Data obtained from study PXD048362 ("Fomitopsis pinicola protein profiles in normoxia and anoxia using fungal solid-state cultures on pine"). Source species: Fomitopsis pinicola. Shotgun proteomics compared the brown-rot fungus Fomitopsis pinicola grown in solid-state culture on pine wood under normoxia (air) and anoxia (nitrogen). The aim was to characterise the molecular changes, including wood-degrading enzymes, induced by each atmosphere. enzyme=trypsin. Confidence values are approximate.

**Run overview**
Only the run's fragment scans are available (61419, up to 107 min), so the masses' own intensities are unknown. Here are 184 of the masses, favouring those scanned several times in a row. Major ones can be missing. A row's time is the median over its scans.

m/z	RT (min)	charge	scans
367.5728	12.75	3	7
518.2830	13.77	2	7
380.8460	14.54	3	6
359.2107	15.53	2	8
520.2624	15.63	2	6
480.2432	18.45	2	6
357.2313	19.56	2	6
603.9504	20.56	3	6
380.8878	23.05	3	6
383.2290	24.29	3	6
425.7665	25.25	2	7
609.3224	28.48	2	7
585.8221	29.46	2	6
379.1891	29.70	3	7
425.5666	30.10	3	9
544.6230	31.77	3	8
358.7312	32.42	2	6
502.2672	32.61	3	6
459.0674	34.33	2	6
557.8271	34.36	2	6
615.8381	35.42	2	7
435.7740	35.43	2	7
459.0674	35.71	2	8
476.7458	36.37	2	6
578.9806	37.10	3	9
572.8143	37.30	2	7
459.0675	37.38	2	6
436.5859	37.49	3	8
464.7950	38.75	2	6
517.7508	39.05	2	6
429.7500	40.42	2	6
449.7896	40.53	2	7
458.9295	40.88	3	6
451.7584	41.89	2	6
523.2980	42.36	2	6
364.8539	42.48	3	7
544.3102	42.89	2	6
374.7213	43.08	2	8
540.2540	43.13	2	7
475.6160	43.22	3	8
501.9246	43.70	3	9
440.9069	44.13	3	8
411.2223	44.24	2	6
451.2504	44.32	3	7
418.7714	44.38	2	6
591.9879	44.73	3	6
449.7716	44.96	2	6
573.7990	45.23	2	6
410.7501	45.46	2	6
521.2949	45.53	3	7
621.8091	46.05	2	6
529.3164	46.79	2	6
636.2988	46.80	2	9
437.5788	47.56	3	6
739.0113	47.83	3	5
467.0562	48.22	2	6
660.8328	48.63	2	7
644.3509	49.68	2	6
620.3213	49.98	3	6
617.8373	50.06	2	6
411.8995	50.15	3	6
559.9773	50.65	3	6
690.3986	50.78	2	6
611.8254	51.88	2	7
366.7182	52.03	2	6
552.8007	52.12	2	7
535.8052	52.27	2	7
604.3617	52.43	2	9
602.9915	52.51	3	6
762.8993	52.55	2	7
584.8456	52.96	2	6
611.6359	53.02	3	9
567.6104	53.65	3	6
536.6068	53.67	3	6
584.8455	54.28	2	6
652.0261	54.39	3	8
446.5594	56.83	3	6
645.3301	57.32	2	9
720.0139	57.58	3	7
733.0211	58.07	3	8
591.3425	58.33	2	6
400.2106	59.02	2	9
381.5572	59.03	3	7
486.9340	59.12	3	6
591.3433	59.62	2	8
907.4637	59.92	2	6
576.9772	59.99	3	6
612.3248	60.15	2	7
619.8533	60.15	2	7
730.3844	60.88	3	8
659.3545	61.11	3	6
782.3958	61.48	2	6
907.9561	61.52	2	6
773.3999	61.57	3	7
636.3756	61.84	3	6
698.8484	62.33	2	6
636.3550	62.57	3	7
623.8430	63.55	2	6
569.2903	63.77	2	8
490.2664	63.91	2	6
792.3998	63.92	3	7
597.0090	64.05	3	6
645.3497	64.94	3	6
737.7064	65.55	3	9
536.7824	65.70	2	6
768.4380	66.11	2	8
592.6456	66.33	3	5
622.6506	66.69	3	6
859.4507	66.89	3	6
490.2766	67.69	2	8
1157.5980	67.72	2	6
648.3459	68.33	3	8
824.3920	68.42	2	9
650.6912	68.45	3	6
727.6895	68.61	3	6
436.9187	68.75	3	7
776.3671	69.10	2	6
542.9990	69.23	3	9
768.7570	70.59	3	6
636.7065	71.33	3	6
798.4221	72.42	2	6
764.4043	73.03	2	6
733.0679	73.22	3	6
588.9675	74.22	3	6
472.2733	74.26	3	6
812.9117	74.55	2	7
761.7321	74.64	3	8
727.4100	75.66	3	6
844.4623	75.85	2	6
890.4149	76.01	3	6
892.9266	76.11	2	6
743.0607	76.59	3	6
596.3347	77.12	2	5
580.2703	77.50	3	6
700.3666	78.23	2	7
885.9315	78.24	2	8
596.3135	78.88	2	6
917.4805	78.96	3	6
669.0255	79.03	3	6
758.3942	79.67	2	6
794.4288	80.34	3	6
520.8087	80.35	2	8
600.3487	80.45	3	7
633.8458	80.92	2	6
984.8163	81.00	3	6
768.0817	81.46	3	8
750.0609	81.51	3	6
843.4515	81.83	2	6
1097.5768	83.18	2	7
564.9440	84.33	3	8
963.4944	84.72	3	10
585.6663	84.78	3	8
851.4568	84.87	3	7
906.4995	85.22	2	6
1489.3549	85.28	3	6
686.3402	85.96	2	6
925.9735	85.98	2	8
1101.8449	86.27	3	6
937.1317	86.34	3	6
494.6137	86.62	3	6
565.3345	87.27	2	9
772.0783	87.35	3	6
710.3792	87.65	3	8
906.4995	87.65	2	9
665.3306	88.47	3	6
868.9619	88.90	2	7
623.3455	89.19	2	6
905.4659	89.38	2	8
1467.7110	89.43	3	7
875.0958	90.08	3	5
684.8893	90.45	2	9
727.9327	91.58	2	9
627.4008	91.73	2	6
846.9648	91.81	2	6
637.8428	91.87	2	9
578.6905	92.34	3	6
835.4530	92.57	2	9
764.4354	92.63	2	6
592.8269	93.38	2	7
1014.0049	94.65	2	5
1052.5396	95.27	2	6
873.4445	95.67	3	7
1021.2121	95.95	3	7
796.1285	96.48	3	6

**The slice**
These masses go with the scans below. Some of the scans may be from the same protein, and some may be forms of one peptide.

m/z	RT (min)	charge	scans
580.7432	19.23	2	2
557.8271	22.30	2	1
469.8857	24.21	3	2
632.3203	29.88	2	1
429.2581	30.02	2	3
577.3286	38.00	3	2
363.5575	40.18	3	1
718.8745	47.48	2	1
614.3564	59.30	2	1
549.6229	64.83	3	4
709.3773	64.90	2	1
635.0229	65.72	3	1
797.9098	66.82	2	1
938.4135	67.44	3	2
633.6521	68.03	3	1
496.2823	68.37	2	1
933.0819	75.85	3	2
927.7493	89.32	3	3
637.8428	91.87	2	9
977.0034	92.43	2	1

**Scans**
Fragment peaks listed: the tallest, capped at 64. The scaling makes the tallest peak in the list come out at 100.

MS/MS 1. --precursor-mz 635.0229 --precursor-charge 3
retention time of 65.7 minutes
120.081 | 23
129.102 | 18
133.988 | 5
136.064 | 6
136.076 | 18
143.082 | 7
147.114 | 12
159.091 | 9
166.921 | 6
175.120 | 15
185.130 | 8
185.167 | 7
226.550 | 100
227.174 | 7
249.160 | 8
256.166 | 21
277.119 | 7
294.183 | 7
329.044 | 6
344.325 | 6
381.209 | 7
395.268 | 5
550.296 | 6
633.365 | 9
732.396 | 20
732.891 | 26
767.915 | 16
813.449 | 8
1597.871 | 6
Sequences that fit: {"AALLAPSTQDKEALLSFK": "high"}
From: COP9 signalosome complex subunit 4 (FOMPIDRAFT_98500, S8EFJ1, Fomitopsis schrenkii)
Peak assignments: y1 at 147.114, y2 at 294.183, y13++ at 732.396, y14++ at 767.915, b2 at 143.082, b3 at 256.166, y1-H2O at 129.102, internal-LLAP at 395.268, immonium F at 120.081, y13++ iso1 at 732.891

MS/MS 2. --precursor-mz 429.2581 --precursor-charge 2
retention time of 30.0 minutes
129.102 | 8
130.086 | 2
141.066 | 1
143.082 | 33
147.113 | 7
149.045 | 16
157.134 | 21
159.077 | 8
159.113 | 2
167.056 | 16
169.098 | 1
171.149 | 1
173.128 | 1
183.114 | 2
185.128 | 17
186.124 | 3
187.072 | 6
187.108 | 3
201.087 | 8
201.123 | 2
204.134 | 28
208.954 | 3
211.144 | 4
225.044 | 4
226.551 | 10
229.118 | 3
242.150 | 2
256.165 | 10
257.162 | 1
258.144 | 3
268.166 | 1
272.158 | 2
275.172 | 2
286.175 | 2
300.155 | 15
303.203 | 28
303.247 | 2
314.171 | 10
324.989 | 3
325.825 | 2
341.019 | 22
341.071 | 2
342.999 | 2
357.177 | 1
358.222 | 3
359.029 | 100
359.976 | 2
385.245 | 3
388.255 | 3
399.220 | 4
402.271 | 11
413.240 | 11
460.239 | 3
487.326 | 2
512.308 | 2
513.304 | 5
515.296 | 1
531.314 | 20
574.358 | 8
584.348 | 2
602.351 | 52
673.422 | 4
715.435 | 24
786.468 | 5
Sequences that fit: {"AALAEVVGK": "very high"}
From: Glycoside hydrolase family 5 domain-containing protein (FOMPIDRAFT_127526, S8EBG0, Fomitopsis schrenkii)
Peak assignments: y1 at 147.113, y2 at 204.134, y3 at 303.203, y4 at 402.271, y5 at 531.314, y6 at 602.351, y7 at 715.435, y7++ at 358.222, y8 at 786.468, b2 at 143.082, b3 at 256.165, y1-H2O at 129.102, y1-NH3 at 130.086, y2-H2O at 186.124, y2-NH3 at 187.108, y3-NH3 at 286.175, y4-NH3 at 385.245, y5-H2O at 513.304, internal-AL-CO at 157.134, internal-AL at 185.128, internal-AE at 201.087, internal-EV-CO at 201.123, internal-EV at 229.118, internal-AEV at 300.155, internal-LAE at 314.171, internal-LAEV at 413.240

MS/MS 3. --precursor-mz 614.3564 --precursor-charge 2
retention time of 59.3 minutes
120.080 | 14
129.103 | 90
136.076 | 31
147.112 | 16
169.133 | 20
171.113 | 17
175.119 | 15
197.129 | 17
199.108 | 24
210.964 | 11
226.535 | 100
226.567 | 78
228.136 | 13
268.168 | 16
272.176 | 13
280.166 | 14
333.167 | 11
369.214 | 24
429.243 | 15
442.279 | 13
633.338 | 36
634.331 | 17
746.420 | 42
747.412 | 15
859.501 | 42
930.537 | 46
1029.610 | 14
Sequences that fit: {"TPVALLSAAASAR": "very high"}
From: Phosphoribosylformylglycinamidine synthase (FOMPIDRAFT_95373, S8FFM9, Fomitopsis schrenkii)
Peak assignments: y1 at 175.119, y7 at 633.338, y8 at 746.420, y9 at 859.501, y10 at 930.537, y11 at 1029.610, b2 at 199.108, b4 at 369.214, b3-H2O at 280.166, a2 at 171.113, internal-PVA at 268.168

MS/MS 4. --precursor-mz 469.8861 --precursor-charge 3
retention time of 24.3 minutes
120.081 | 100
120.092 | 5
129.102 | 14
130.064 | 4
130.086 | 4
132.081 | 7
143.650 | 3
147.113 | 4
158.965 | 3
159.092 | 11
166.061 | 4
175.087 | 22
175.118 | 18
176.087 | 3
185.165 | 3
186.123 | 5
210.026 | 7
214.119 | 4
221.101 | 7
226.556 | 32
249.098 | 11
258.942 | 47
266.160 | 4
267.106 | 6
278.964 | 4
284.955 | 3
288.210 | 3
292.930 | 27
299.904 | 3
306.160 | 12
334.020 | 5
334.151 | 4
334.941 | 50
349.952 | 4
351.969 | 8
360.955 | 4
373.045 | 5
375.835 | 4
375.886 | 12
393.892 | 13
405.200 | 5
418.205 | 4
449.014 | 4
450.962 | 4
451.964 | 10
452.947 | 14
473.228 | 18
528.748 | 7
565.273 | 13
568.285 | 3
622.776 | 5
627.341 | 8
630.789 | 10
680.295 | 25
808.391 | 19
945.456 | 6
Sequences that fit: {"FWEHKDFQDR": "very high"}
From: Glycoside hydrolase family 5 domain-containing protein (FOMPIDRAFT_127526, S8EBG0, Fomitopsis schrenkii)
Peak assignments: y1 at 175.118, y3 at 418.205, y4 at 565.273, y5 at 680.295, y6 at 808.391, y7 at 945.456, y7++ at 473.228, y9++ at 630.789, b2 at 334.151, y8-H2O++ at 528.748, a2 at 306.160, immonium F at 120.081, immonium W at 159.092

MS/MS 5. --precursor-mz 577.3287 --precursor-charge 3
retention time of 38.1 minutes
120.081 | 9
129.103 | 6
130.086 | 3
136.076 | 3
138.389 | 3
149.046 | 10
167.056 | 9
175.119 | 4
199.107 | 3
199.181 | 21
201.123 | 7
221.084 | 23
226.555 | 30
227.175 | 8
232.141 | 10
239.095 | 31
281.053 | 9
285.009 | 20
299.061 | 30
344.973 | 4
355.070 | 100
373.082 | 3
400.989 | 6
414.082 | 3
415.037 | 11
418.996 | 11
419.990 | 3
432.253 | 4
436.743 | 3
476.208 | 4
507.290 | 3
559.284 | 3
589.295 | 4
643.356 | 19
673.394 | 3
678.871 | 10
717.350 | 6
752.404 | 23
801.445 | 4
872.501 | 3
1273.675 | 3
Sequences that fit: none found

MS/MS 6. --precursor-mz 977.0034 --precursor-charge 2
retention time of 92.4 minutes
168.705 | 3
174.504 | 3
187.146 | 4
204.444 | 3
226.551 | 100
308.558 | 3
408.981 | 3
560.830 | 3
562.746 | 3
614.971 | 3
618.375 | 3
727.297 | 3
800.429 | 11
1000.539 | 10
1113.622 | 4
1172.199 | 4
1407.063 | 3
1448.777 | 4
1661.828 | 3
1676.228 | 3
Sequences that fit: {"LLDYGDYISLPGTADALR": "low"}
From: Phosphoribosylformylglycinamidine synthase (FOMPIDRAFT_95373, S8FFM9, Fomitopsis schrenkii), if the peptide is right
Peak assignments: y8 at 800.429, y10 at 1000.539, y11 at 1113.622

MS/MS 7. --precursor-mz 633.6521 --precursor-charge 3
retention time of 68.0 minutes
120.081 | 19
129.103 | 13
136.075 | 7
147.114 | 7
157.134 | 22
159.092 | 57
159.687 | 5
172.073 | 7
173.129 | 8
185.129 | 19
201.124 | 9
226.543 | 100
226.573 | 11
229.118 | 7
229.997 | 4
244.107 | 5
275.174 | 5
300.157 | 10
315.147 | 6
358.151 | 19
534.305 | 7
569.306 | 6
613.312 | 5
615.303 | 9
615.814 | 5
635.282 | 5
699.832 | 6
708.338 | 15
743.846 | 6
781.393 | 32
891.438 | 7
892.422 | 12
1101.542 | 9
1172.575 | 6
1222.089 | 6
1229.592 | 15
Sequences that fit: {"LAIDAWGADDTHVRPVY": "high"}
From: Glycoside hydrolase family 5 domain-containing protein (FOMPIDRAFT_127526, S8EBG0, Fomitopsis schrenkii)
Peak assignments: y4 at 534.305, y9 at 1101.542, y10 at 1172.575, y11 at 1229.592, y11++ at 615.303, y12++ at 708.338, y13++ at 743.846, b2 at 185.129, y12-NH3++ at 699.832, a2 at 157.134, internal-AID at 300.157, internal-AWG at 315.147, immonium Y at 136.075, immonium W at 159.092

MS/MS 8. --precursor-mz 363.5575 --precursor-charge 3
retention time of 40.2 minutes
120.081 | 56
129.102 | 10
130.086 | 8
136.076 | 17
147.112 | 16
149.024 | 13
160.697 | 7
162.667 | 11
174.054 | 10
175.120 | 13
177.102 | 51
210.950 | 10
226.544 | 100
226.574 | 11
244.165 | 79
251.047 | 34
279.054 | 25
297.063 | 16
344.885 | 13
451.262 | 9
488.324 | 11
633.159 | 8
Sequences that fit: {"KLFGRDKPK": "low"}
From: VHS domain-containing protein (DAEQUDRAFT_734075, A0A165KJI1, Daedalea quercina), if the peptide is right
Peak assignments: y1 at 147.112, y2 at 244.165, y1-H2O at 129.102, y1-NH3 at 130.086, immonium F at 120.081

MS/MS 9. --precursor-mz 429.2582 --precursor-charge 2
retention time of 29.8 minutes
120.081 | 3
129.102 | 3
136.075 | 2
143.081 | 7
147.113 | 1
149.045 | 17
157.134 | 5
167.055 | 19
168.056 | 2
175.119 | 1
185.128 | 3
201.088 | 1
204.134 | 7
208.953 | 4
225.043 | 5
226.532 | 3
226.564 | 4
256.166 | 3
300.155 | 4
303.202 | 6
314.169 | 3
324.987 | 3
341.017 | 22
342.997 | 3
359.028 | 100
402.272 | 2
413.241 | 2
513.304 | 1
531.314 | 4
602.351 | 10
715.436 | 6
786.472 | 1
The same precursor as scan 2 and at about the same time. Recurring here: that scan's y1, y2, y3, y4, y5, y6, y7 and y8.
Sequences that fit: {"AALAEVVGK": "very high"}
From: Glycoside hydrolase family 5 domain-containing protein (FOMPIDRAFT_127526, S8EBG0, Fomitopsis schrenkii)
Peak assignments: y1 at 147.113, y2 at 204.134, y3 at 303.202, y4 at 402.272, y5 at 531.314, y6 at 602.351, y7 at 715.436, y8 at 786.472, b2 at 143.081, b3 at 256.166, y1-H2O at 129.102, y5-H2O at 513.304

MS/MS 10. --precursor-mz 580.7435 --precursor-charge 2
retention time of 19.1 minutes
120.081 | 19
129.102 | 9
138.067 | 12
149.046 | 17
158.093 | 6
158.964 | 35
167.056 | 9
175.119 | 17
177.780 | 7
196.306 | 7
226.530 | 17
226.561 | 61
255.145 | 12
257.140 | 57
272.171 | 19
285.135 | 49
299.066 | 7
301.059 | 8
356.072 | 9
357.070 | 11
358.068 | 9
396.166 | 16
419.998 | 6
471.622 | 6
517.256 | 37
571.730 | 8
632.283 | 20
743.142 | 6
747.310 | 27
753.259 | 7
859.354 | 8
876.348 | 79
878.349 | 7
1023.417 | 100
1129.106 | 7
Sequences that fit: {"HFEDDMNPR": "very high"}
From: Glycoside hydrolase family 5 domain-containing protein (FOMPIDRAFT_127526, S8EBG0, Fomitopsis schrenkii)
Peak assignments: y1 at 175.119, y2 at 272.171, y4 at 517.256, y5 at 632.283, y6 at 747.310, y7 at 876.348, y8 at 1023.417, b2 at 285.135, y1-NH3 at 158.093, y2-NH3 at 255.145, b3-H2O at 396.166, a2 at 257.140, immonium F at 120.081

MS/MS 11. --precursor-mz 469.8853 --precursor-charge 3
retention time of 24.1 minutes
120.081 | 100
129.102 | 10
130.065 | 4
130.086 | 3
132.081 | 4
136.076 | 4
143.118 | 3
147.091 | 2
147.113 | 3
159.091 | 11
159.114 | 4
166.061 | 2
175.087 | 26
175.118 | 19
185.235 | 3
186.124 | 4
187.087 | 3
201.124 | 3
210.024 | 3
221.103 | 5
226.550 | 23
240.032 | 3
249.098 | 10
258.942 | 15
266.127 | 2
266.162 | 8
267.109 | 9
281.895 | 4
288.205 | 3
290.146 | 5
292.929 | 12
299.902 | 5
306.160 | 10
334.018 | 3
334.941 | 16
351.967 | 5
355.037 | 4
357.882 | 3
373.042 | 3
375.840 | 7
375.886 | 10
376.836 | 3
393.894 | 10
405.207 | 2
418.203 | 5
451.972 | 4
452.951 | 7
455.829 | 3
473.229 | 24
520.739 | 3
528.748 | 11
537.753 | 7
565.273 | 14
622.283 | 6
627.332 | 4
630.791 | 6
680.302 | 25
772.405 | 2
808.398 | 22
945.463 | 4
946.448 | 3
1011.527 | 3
Same precursor as scan 4 and at about the same time. The peaks in common include that scan's y1, y3, y4, y5, y6, y7, y7++ and y9++.
Sequences that fit: {"FWEHKDFQDR": "very high"}
From: Glycoside hydrolase family 5 domain-containing protein (FOMPIDRAFT_127526, S8EBG0, Fomitopsis schrenkii)
Peak assignments: y1 at 175.118, y2 at 290.146, y3 at 418.203, y4 at 565.273, y5 at 680.302, y6 at 808.398, y7 at 945.463, y7++ at 473.229, y8++ at 537.753, y9++ at 630.791, y8-H2O++ at 528.748, y9-NH3++ at 622.283, a2 at 306.160, internal-EH-H2O at 249.098, internal-HK at 266.162, internal-EH at 267.109, immonium F at 120.081, immonium W at 159.091

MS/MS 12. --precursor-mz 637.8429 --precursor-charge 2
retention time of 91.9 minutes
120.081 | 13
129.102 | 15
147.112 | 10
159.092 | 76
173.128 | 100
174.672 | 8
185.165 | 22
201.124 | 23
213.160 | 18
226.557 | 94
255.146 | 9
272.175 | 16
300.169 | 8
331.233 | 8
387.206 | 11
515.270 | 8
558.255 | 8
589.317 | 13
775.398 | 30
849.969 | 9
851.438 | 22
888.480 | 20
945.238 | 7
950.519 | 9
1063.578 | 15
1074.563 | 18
Sequences that fit: {"TVWLWEELAK": "very high"}
From: Glycoside hydrolase family 5 domain-containing protein (FOMPIDRAFT_127526, S8EBG0, Fomitopsis schrenkii)
Peak assignments: y1 at 147.112, y3 at 331.233, y5 at 589.317, y6 at 775.398, y7 at 888.480, y8 at 1074.563, b2 at 201.124, b3 at 387.206, y1-H2O at 129.102, a2 at 173.128, internal-WL-CO at 272.175, internal-WL at 300.169, internal-LWEE at 558.255, immonium W at 159.092

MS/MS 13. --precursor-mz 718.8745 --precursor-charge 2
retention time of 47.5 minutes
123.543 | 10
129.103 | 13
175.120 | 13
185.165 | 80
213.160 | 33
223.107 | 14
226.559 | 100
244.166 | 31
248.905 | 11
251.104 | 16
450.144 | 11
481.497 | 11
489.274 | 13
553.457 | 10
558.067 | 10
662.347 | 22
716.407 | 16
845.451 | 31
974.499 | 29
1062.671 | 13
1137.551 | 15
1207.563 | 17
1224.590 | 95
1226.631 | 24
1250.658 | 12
Sequences that fit: {"IVSYEEQVNSLR": "very high"}
From: COP9 signalosome complex subunit 4 (FOMPIDRAFT_98500, S8EFJ1, Fomitopsis schrenkii)
Peak assignments: y1 at 175.120, y6 at 716.407, y7 at 845.451, y8 at 974.499, y9 at 1137.551, y10 at 1224.590, b2 at 213.160, y10-NH3 at 1207.563, a2 at 185.165, internal-SY-CO at 223.107, internal-SY at 251.104

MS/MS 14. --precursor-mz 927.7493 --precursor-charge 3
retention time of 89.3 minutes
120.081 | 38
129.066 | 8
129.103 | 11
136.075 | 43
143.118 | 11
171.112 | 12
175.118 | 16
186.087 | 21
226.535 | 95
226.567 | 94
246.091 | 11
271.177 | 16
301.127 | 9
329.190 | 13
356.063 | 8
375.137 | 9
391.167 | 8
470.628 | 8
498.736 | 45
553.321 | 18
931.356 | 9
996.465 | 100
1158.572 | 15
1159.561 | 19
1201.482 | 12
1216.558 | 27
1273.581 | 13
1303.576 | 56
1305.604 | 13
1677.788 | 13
Sequences that fit: {"GAGLGGWMNMENFISGYPGC[Carbamidomethyl]EHQIR": "high"}
From: Glycoside hydrolase family 5 domain-containing protein (FOMPIDRAFT_127526, S8EBG0, Fomitopsis schrenkii)
Peak assignments: y1 at 175.118, y4 at 553.321, y8 at 996.465, y8++ at 498.736, y10 at 1216.558, y11 at 1303.576, y14 at 1677.788, b2 at 129.066, b3 at 186.087, y2-NH3 at 271.177, b12-NH3 at 1201.482, internal-GL-CO at 143.118, internal-GL at 171.112, internal-MN at 246.091, internal-GGW at 301.127, immonium F at 120.081, immonium Y at 136.075

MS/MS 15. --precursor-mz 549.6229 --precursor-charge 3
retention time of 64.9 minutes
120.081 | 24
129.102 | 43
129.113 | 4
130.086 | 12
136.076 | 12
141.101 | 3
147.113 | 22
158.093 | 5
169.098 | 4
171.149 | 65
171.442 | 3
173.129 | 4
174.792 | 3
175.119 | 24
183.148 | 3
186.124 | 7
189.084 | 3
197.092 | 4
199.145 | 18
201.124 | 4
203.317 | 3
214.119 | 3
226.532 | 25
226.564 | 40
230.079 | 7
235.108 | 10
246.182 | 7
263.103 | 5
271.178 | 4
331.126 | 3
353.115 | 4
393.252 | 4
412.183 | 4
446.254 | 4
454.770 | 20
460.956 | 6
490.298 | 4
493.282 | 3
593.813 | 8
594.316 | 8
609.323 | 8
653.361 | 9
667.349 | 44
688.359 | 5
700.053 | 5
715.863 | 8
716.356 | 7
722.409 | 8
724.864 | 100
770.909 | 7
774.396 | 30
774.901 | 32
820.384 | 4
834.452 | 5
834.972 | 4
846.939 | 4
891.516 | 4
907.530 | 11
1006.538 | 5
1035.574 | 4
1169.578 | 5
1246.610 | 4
Sequences that fit: {"VVDFYDRVYTTIR": "very high"}
From: Glycoside hydrolase family 5 domain-containing protein (FOMPIDRAFT_127526, S8EBG0, Fomitopsis schrenkii)
Peak assignments: y1 at 175.119, y4 at 490.298, y5 at 653.361, y7++ at 454.770, y9++ at 593.813, y10++ at 667.349, y11++ at 724.864, y12++ at 774.396, b2 at 199.145, y1-NH3 at 158.093, y2-NH3 at 271.178, y3-H2O++ at 186.124, y7-NH3++ at 446.254, y8-NH3 at 1006.538, y11-H2O++ at 715.863, y11-NH3++ at 716.356, a2 at 171.149, internal-DF-CO at 235.108, internal-DF at 263.103, immonium F at 120.081, immonium R at 129.113, immonium Y at 136.076, y9++ iso1 at 594.316, y12++ iso1 at 774.901

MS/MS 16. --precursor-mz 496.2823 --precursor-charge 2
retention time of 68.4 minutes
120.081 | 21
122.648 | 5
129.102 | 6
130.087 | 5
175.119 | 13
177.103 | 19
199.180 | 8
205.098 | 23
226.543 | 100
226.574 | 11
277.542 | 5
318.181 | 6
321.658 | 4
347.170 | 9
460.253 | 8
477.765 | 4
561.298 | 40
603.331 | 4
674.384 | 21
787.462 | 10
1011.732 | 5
Sequences that fit: {"GFLITIGDR": "very high"}
From: Phosphoribosylformylglycinamidine synthase (FOMPIDRAFT_95373, S8FFM9, Fomitopsis schrenkii)
Peak assignments: y1 at 175.119, y3 at 347.170, y4 at 460.253, y5 at 561.298, y6 at 674.384, y7 at 787.462, b2 at 205.098, b3 at 318.181, a2 at 177.103, immonium F at 120.081

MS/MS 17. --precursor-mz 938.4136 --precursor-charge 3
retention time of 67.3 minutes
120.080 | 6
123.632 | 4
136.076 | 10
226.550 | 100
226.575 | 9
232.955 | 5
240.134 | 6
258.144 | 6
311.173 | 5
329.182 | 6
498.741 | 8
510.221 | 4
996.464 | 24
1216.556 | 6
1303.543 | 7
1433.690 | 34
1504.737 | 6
Relative to scan 14, this peptide measures about 31.99 Da heavier. The peaks in common include that scan's y8, y8++ and y10.
Sequences that fit: {"GAGLGGWM[Oxidation]NM[Oxidation]ENFISGYPGC[Carbamidomethyl]EHQIR": "low"}
From: Glycoside hydrolase family 5 domain-containing protein (FOMPIDRAFT_127526, S8EBG0, Fomitopsis schrenkii), if the peptide is right
Peak assignments: y8 at 996.464, y8++ at 498.741, y10 at 1216.556, internal-ISG-H2O at 240.134, internal-ISG at 258.144, immonium F at 120.080, immonium Y at 136.076

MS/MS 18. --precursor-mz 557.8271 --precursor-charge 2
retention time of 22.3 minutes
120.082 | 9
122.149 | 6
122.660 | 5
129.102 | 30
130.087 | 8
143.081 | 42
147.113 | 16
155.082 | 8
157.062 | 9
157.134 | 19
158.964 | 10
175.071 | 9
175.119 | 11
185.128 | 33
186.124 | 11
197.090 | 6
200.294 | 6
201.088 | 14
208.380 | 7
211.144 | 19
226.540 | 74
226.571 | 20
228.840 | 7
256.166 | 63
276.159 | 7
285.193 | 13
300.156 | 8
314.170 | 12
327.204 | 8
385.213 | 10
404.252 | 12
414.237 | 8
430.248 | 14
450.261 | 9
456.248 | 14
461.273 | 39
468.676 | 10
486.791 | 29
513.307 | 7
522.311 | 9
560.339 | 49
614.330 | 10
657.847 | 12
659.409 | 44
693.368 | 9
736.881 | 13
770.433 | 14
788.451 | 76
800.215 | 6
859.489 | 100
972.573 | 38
Against scan 9, this peptide measures about 257.14 Da heavier. The peaks in common include that scan's b2, b3 and y1. Shifted by that mass: that scan's y2 to 461.273 (y4 here), y3 to 560.339 (y5 here), y4 to 659.409 (y6 here), y5 to 788.451 (y7 here), y6 to 859.489 (y8 here).
Sequences that fit: {"AALAEVVGKEK": "very high"}
From: Glycoside hydrolase family 5 domain-containing protein (FOMPIDRAFT_127526, S8EBG0, Fomitopsis schrenkii)
Peak assignments: y1 at 147.113, y2 at 276.159, y3 at 404.252, y4 at 461.273, y5 at 560.339, y6 at 659.409, y7 at 788.451, y8 at 859.489, y8++ at 430.248, y9 at 972.573, y9++ at 486.791, y10++ at 522.311, b2 at 143.081, b3 at 256.166, b4 at 327.204, b5 at 456.248, y1-H2O at 129.102, y1-NH3 at 130.087, y7-H2O at 770.433, y10-H2O++ at 513.307, internal-AL-CO at 157.134, internal-AL at 185.128, internal-GK at 186.124, internal-AE at 201.088, internal-VGK at 285.193, internal-AEV at 300.156, internal-LAE at 314.170, internal-VGKE at 414.237

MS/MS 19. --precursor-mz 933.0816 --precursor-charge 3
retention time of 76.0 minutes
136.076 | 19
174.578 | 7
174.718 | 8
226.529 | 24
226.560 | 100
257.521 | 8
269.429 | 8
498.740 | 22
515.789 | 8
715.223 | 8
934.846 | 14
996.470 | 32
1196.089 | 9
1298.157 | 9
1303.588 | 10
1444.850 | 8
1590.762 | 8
Sequences that fit: {"GAGLGGWM[Oxidation]NMENFISGYPGC[Carbamidomethyl]EHQIR": "very low", "GAGLGGWMNM[Oxidation]ENFISGYPGC[Carbamidomethyl]EHQIR": "very low"}
The site of the modification is ambiguous.
From: Glycoside hydrolase family 5 domain-containing protein (FOMPIDRAFT_127526, S8EBG0, Fomitopsis schrenkii), if the peptide is right
Peak assignments (best match): y8 at 996.470, y8++ at 498.740, y11 at 1303.588, immonium Y at 136.076

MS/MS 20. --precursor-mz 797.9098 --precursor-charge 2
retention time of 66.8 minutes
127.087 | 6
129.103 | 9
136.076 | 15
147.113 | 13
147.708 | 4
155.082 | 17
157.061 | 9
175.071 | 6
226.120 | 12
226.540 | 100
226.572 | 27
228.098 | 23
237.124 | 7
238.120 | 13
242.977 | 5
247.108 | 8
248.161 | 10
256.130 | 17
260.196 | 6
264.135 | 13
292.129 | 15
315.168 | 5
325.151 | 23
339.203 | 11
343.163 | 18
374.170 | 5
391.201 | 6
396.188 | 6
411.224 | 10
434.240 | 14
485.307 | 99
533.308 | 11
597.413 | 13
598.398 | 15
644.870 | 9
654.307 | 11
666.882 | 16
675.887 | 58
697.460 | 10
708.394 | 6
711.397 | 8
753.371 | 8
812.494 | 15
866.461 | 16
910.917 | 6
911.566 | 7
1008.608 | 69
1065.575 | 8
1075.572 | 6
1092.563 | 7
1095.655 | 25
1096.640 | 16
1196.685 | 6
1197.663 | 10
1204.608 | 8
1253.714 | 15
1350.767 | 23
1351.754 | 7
Sequences that fit: {"QYVESQDLVVWTK": "high"}
From: FAD/NAD(P)-binding domain-containing protein (DAEQUDRAFT_668652, A0A165QWY2, Daedalea quercina)
Peak assignments: y1 at 147.113, y2 at 248.161, y3 at 434.240, y4 at 533.308, y9 at 1075.572, b2 at 292.129, b3 at 391.201, y1-H2O at 129.103, b3-NH3 at 374.170, a2 at 264.135, immonium Y at 136.076
Probable co-eluting peptide: SSAPGTSPVDVLPQLK (2+), giving b2 at 175.071, y2 at 260.196, b4 at 343.163, y4 at 485.307, y6 at 697.460, y7 at 812.494, y9 at 1008.608, y11 at 1196.685, y12 at 1253.714, y13 at 1350.767

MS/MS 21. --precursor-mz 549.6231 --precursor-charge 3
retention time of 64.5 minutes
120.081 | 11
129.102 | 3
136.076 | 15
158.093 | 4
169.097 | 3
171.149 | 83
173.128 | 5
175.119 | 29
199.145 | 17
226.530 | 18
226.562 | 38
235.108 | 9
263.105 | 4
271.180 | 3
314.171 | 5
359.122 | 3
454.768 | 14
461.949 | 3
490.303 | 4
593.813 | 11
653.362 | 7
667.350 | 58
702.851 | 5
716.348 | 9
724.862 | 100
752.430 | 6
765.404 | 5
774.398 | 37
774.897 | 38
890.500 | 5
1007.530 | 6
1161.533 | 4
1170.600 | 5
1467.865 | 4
The same precursor as scan 15 and at about the same time. Recurring here: scan 15's y1, y4, y5, y7++, y9++, y10++, y11++ and y12++.
Sequences that fit: {"VVDFYDRVYTTIR": "very high"}
From: Glycoside hydrolase family 5 domain-containing protein (FOMPIDRAFT_127526, S8EBG0, Fomitopsis schrenkii)
Peak assignments: y1 at 175.119, y4 at 490.303, y5 at 653.362, y6 at 752.430, y7++ at 454.768, y9++ at 593.813, y10++ at 667.350, y11++ at 724.862, y12++ at 774.398, b2 at 199.145, b3 at 314.171, y1-NH3 at 158.093, y2-NH3 at 271.180, y11-NH3++ at 716.348, a2 at 171.149, internal-DF-CO at 235.108, internal-DF at 263.105, immonium F at 120.081, immonium Y at 136.076, y12++ iso1 at 774.897

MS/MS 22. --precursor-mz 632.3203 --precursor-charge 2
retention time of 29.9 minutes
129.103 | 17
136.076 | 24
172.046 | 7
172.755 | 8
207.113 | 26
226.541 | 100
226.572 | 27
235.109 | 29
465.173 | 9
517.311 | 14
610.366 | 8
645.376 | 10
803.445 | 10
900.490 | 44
Sequences that fit: {"YAEPSAQLSAAR": "high"}
From: VHS domain-containing protein (DAEQUDRAFT_734075, A0A165KJI1, Daedalea quercina)
Peak assignments: y5 at 517.311, y6 at 645.376, y8 at 803.445, y9 at 900.490, b2 at 235.109, a2 at 207.113, immonium Y at 136.076

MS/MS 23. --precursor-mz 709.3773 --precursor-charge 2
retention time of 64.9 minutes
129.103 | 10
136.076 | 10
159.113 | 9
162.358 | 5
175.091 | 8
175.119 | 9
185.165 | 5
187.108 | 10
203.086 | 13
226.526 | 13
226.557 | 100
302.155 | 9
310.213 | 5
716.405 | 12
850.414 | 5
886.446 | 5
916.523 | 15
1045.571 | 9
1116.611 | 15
Sequences that fit: {"MAVAESLTNLAAAR": "high"}
From: Phosphoribosylformylglycinamidine synthase (FOMPIDRAFT_95373, S8FFM9, Fomitopsis schrenkii)
Peak assignments: y1 at 175.119, y7 at 716.405, y9 at 916.523, y10 at 1045.571, y11 at 1116.611, b2 at 203.086, b3 at 302.155, a2 at 175.091

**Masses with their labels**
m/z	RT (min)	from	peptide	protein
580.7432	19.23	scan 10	HFEDDMNPR	Glycoside hydrolase family 5 domain-containing protein (S8EBG0)
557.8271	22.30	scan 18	AALAEVVGKEK	Glycoside hydrolase family 5 domain-containing protein (S8EBG0)
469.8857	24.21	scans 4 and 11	FWEHKDFQDR	Glycoside hydrolase family 5 domain-containing protein (S8EBG0)
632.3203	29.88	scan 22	YAEPSAQLSAAR	VHS domain-containing protein (A0A165KJI1)
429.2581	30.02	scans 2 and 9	AALAEVVGK	Glycoside hydrolase family 5 domain-containing protein (S8EBG0)
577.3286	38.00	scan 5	unknown	-
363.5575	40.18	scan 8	KLFGRDKPK (uncertain)	VHS domain-containing protein (A0A165KJI1), if the peptide is right
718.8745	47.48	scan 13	IVSYEEQVNSLR	COP9 signalosome complex subunit 4 (S8EFJ1)
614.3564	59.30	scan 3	TPVALLSAAASAR	Phosphoribosylformylglycinamidine synthase (S8FFM9)
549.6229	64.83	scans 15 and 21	VVDFYDRVYTTIR	Glycoside hydrolase family 5 domain-containing protein (S8EBG0)
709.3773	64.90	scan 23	MAVAESLTNLAAAR	Phosphoribosylformylglycinamidine synthase (S8FFM9)
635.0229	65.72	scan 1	AALLAPSTQDKEALLSFK	COP9 signalosome complex subunit 4 (S8EFJ1)
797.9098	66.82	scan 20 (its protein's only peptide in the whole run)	QYVESQDLVVWTK	FAD/NAD(P)-binding domain-containing protein (A0A165QWY2) (rests on one peptide)
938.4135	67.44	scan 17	GAGLGGWM[Oxidation]NM[Oxidation]ENFISGYPGC[Carbamidomethyl]EHQIR (uncertain)	Glycoside hydrolase family 5 domain-containing protein (S8EBG0), if the peptide is right
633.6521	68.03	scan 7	LAIDAWGADDTHVRPVY	Glycoside hydrolase family 5 domain-containing protein (S8EBG0)
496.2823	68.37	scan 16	GFLITIGDR	Phosphoribosylformylglycinamidine synthase (S8FFM9)
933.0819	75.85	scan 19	GAGLGGWM[Oxidation]NMENFISGYPGC[Carbamidomethyl]EHQIR (only a guess)	Glycoside hydrolase family 5 domain-containing protein (S8EBG0), if the peptide is right
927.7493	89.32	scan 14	GAGLGGWMNMENFISGYPGC[Carbamidomethyl]EHQIR	Glycoside hydrolase family 5 domain-containing protein (S8EBG0)
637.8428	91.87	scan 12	TVWLWEELAK	Glycoside hydrolase family 5 domain-containing protein (S8EBG0)
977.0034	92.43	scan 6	LLDYGDYISLPGTADALR (uncertain)	Phosphoribosylformylglycinamidine synthase (S8FFM9), if the peptide is right

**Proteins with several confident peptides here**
- Scans 1 and 13: 2 peptides of COP9 signalosome complex subunit 4 (FOMPIDRAFT_98500, S8EFJ1, Fomitopsis schrenkii). These scans cover residues 96-107 and 169-186 of its 449 residues.
- Scans 2, 4, 7, 9, 10, 11, 12, 14, 15, 18 and 21: 8 peptides of Glycoside hydrolase family 5 domain-containing protein (FOMPIDRAFT_127526, S8EBG0, Fomitopsis schrenkii). These scans cover residues 23-58, 95-103, 153-172, 197-209 and 368-384 of its 474 residues. Scans 17 and 19 may belong here too.
- Scans 3, 16 and 23: 3 peptides of Phosphoribosylformylglycinamidine synthase (FOMPIDRAFT_95373, S8FFM9, Fomitopsis schrenkii). These scans cover residues 732-740 and 785-811 of its 1406 residues. Scan 6 may belong here too.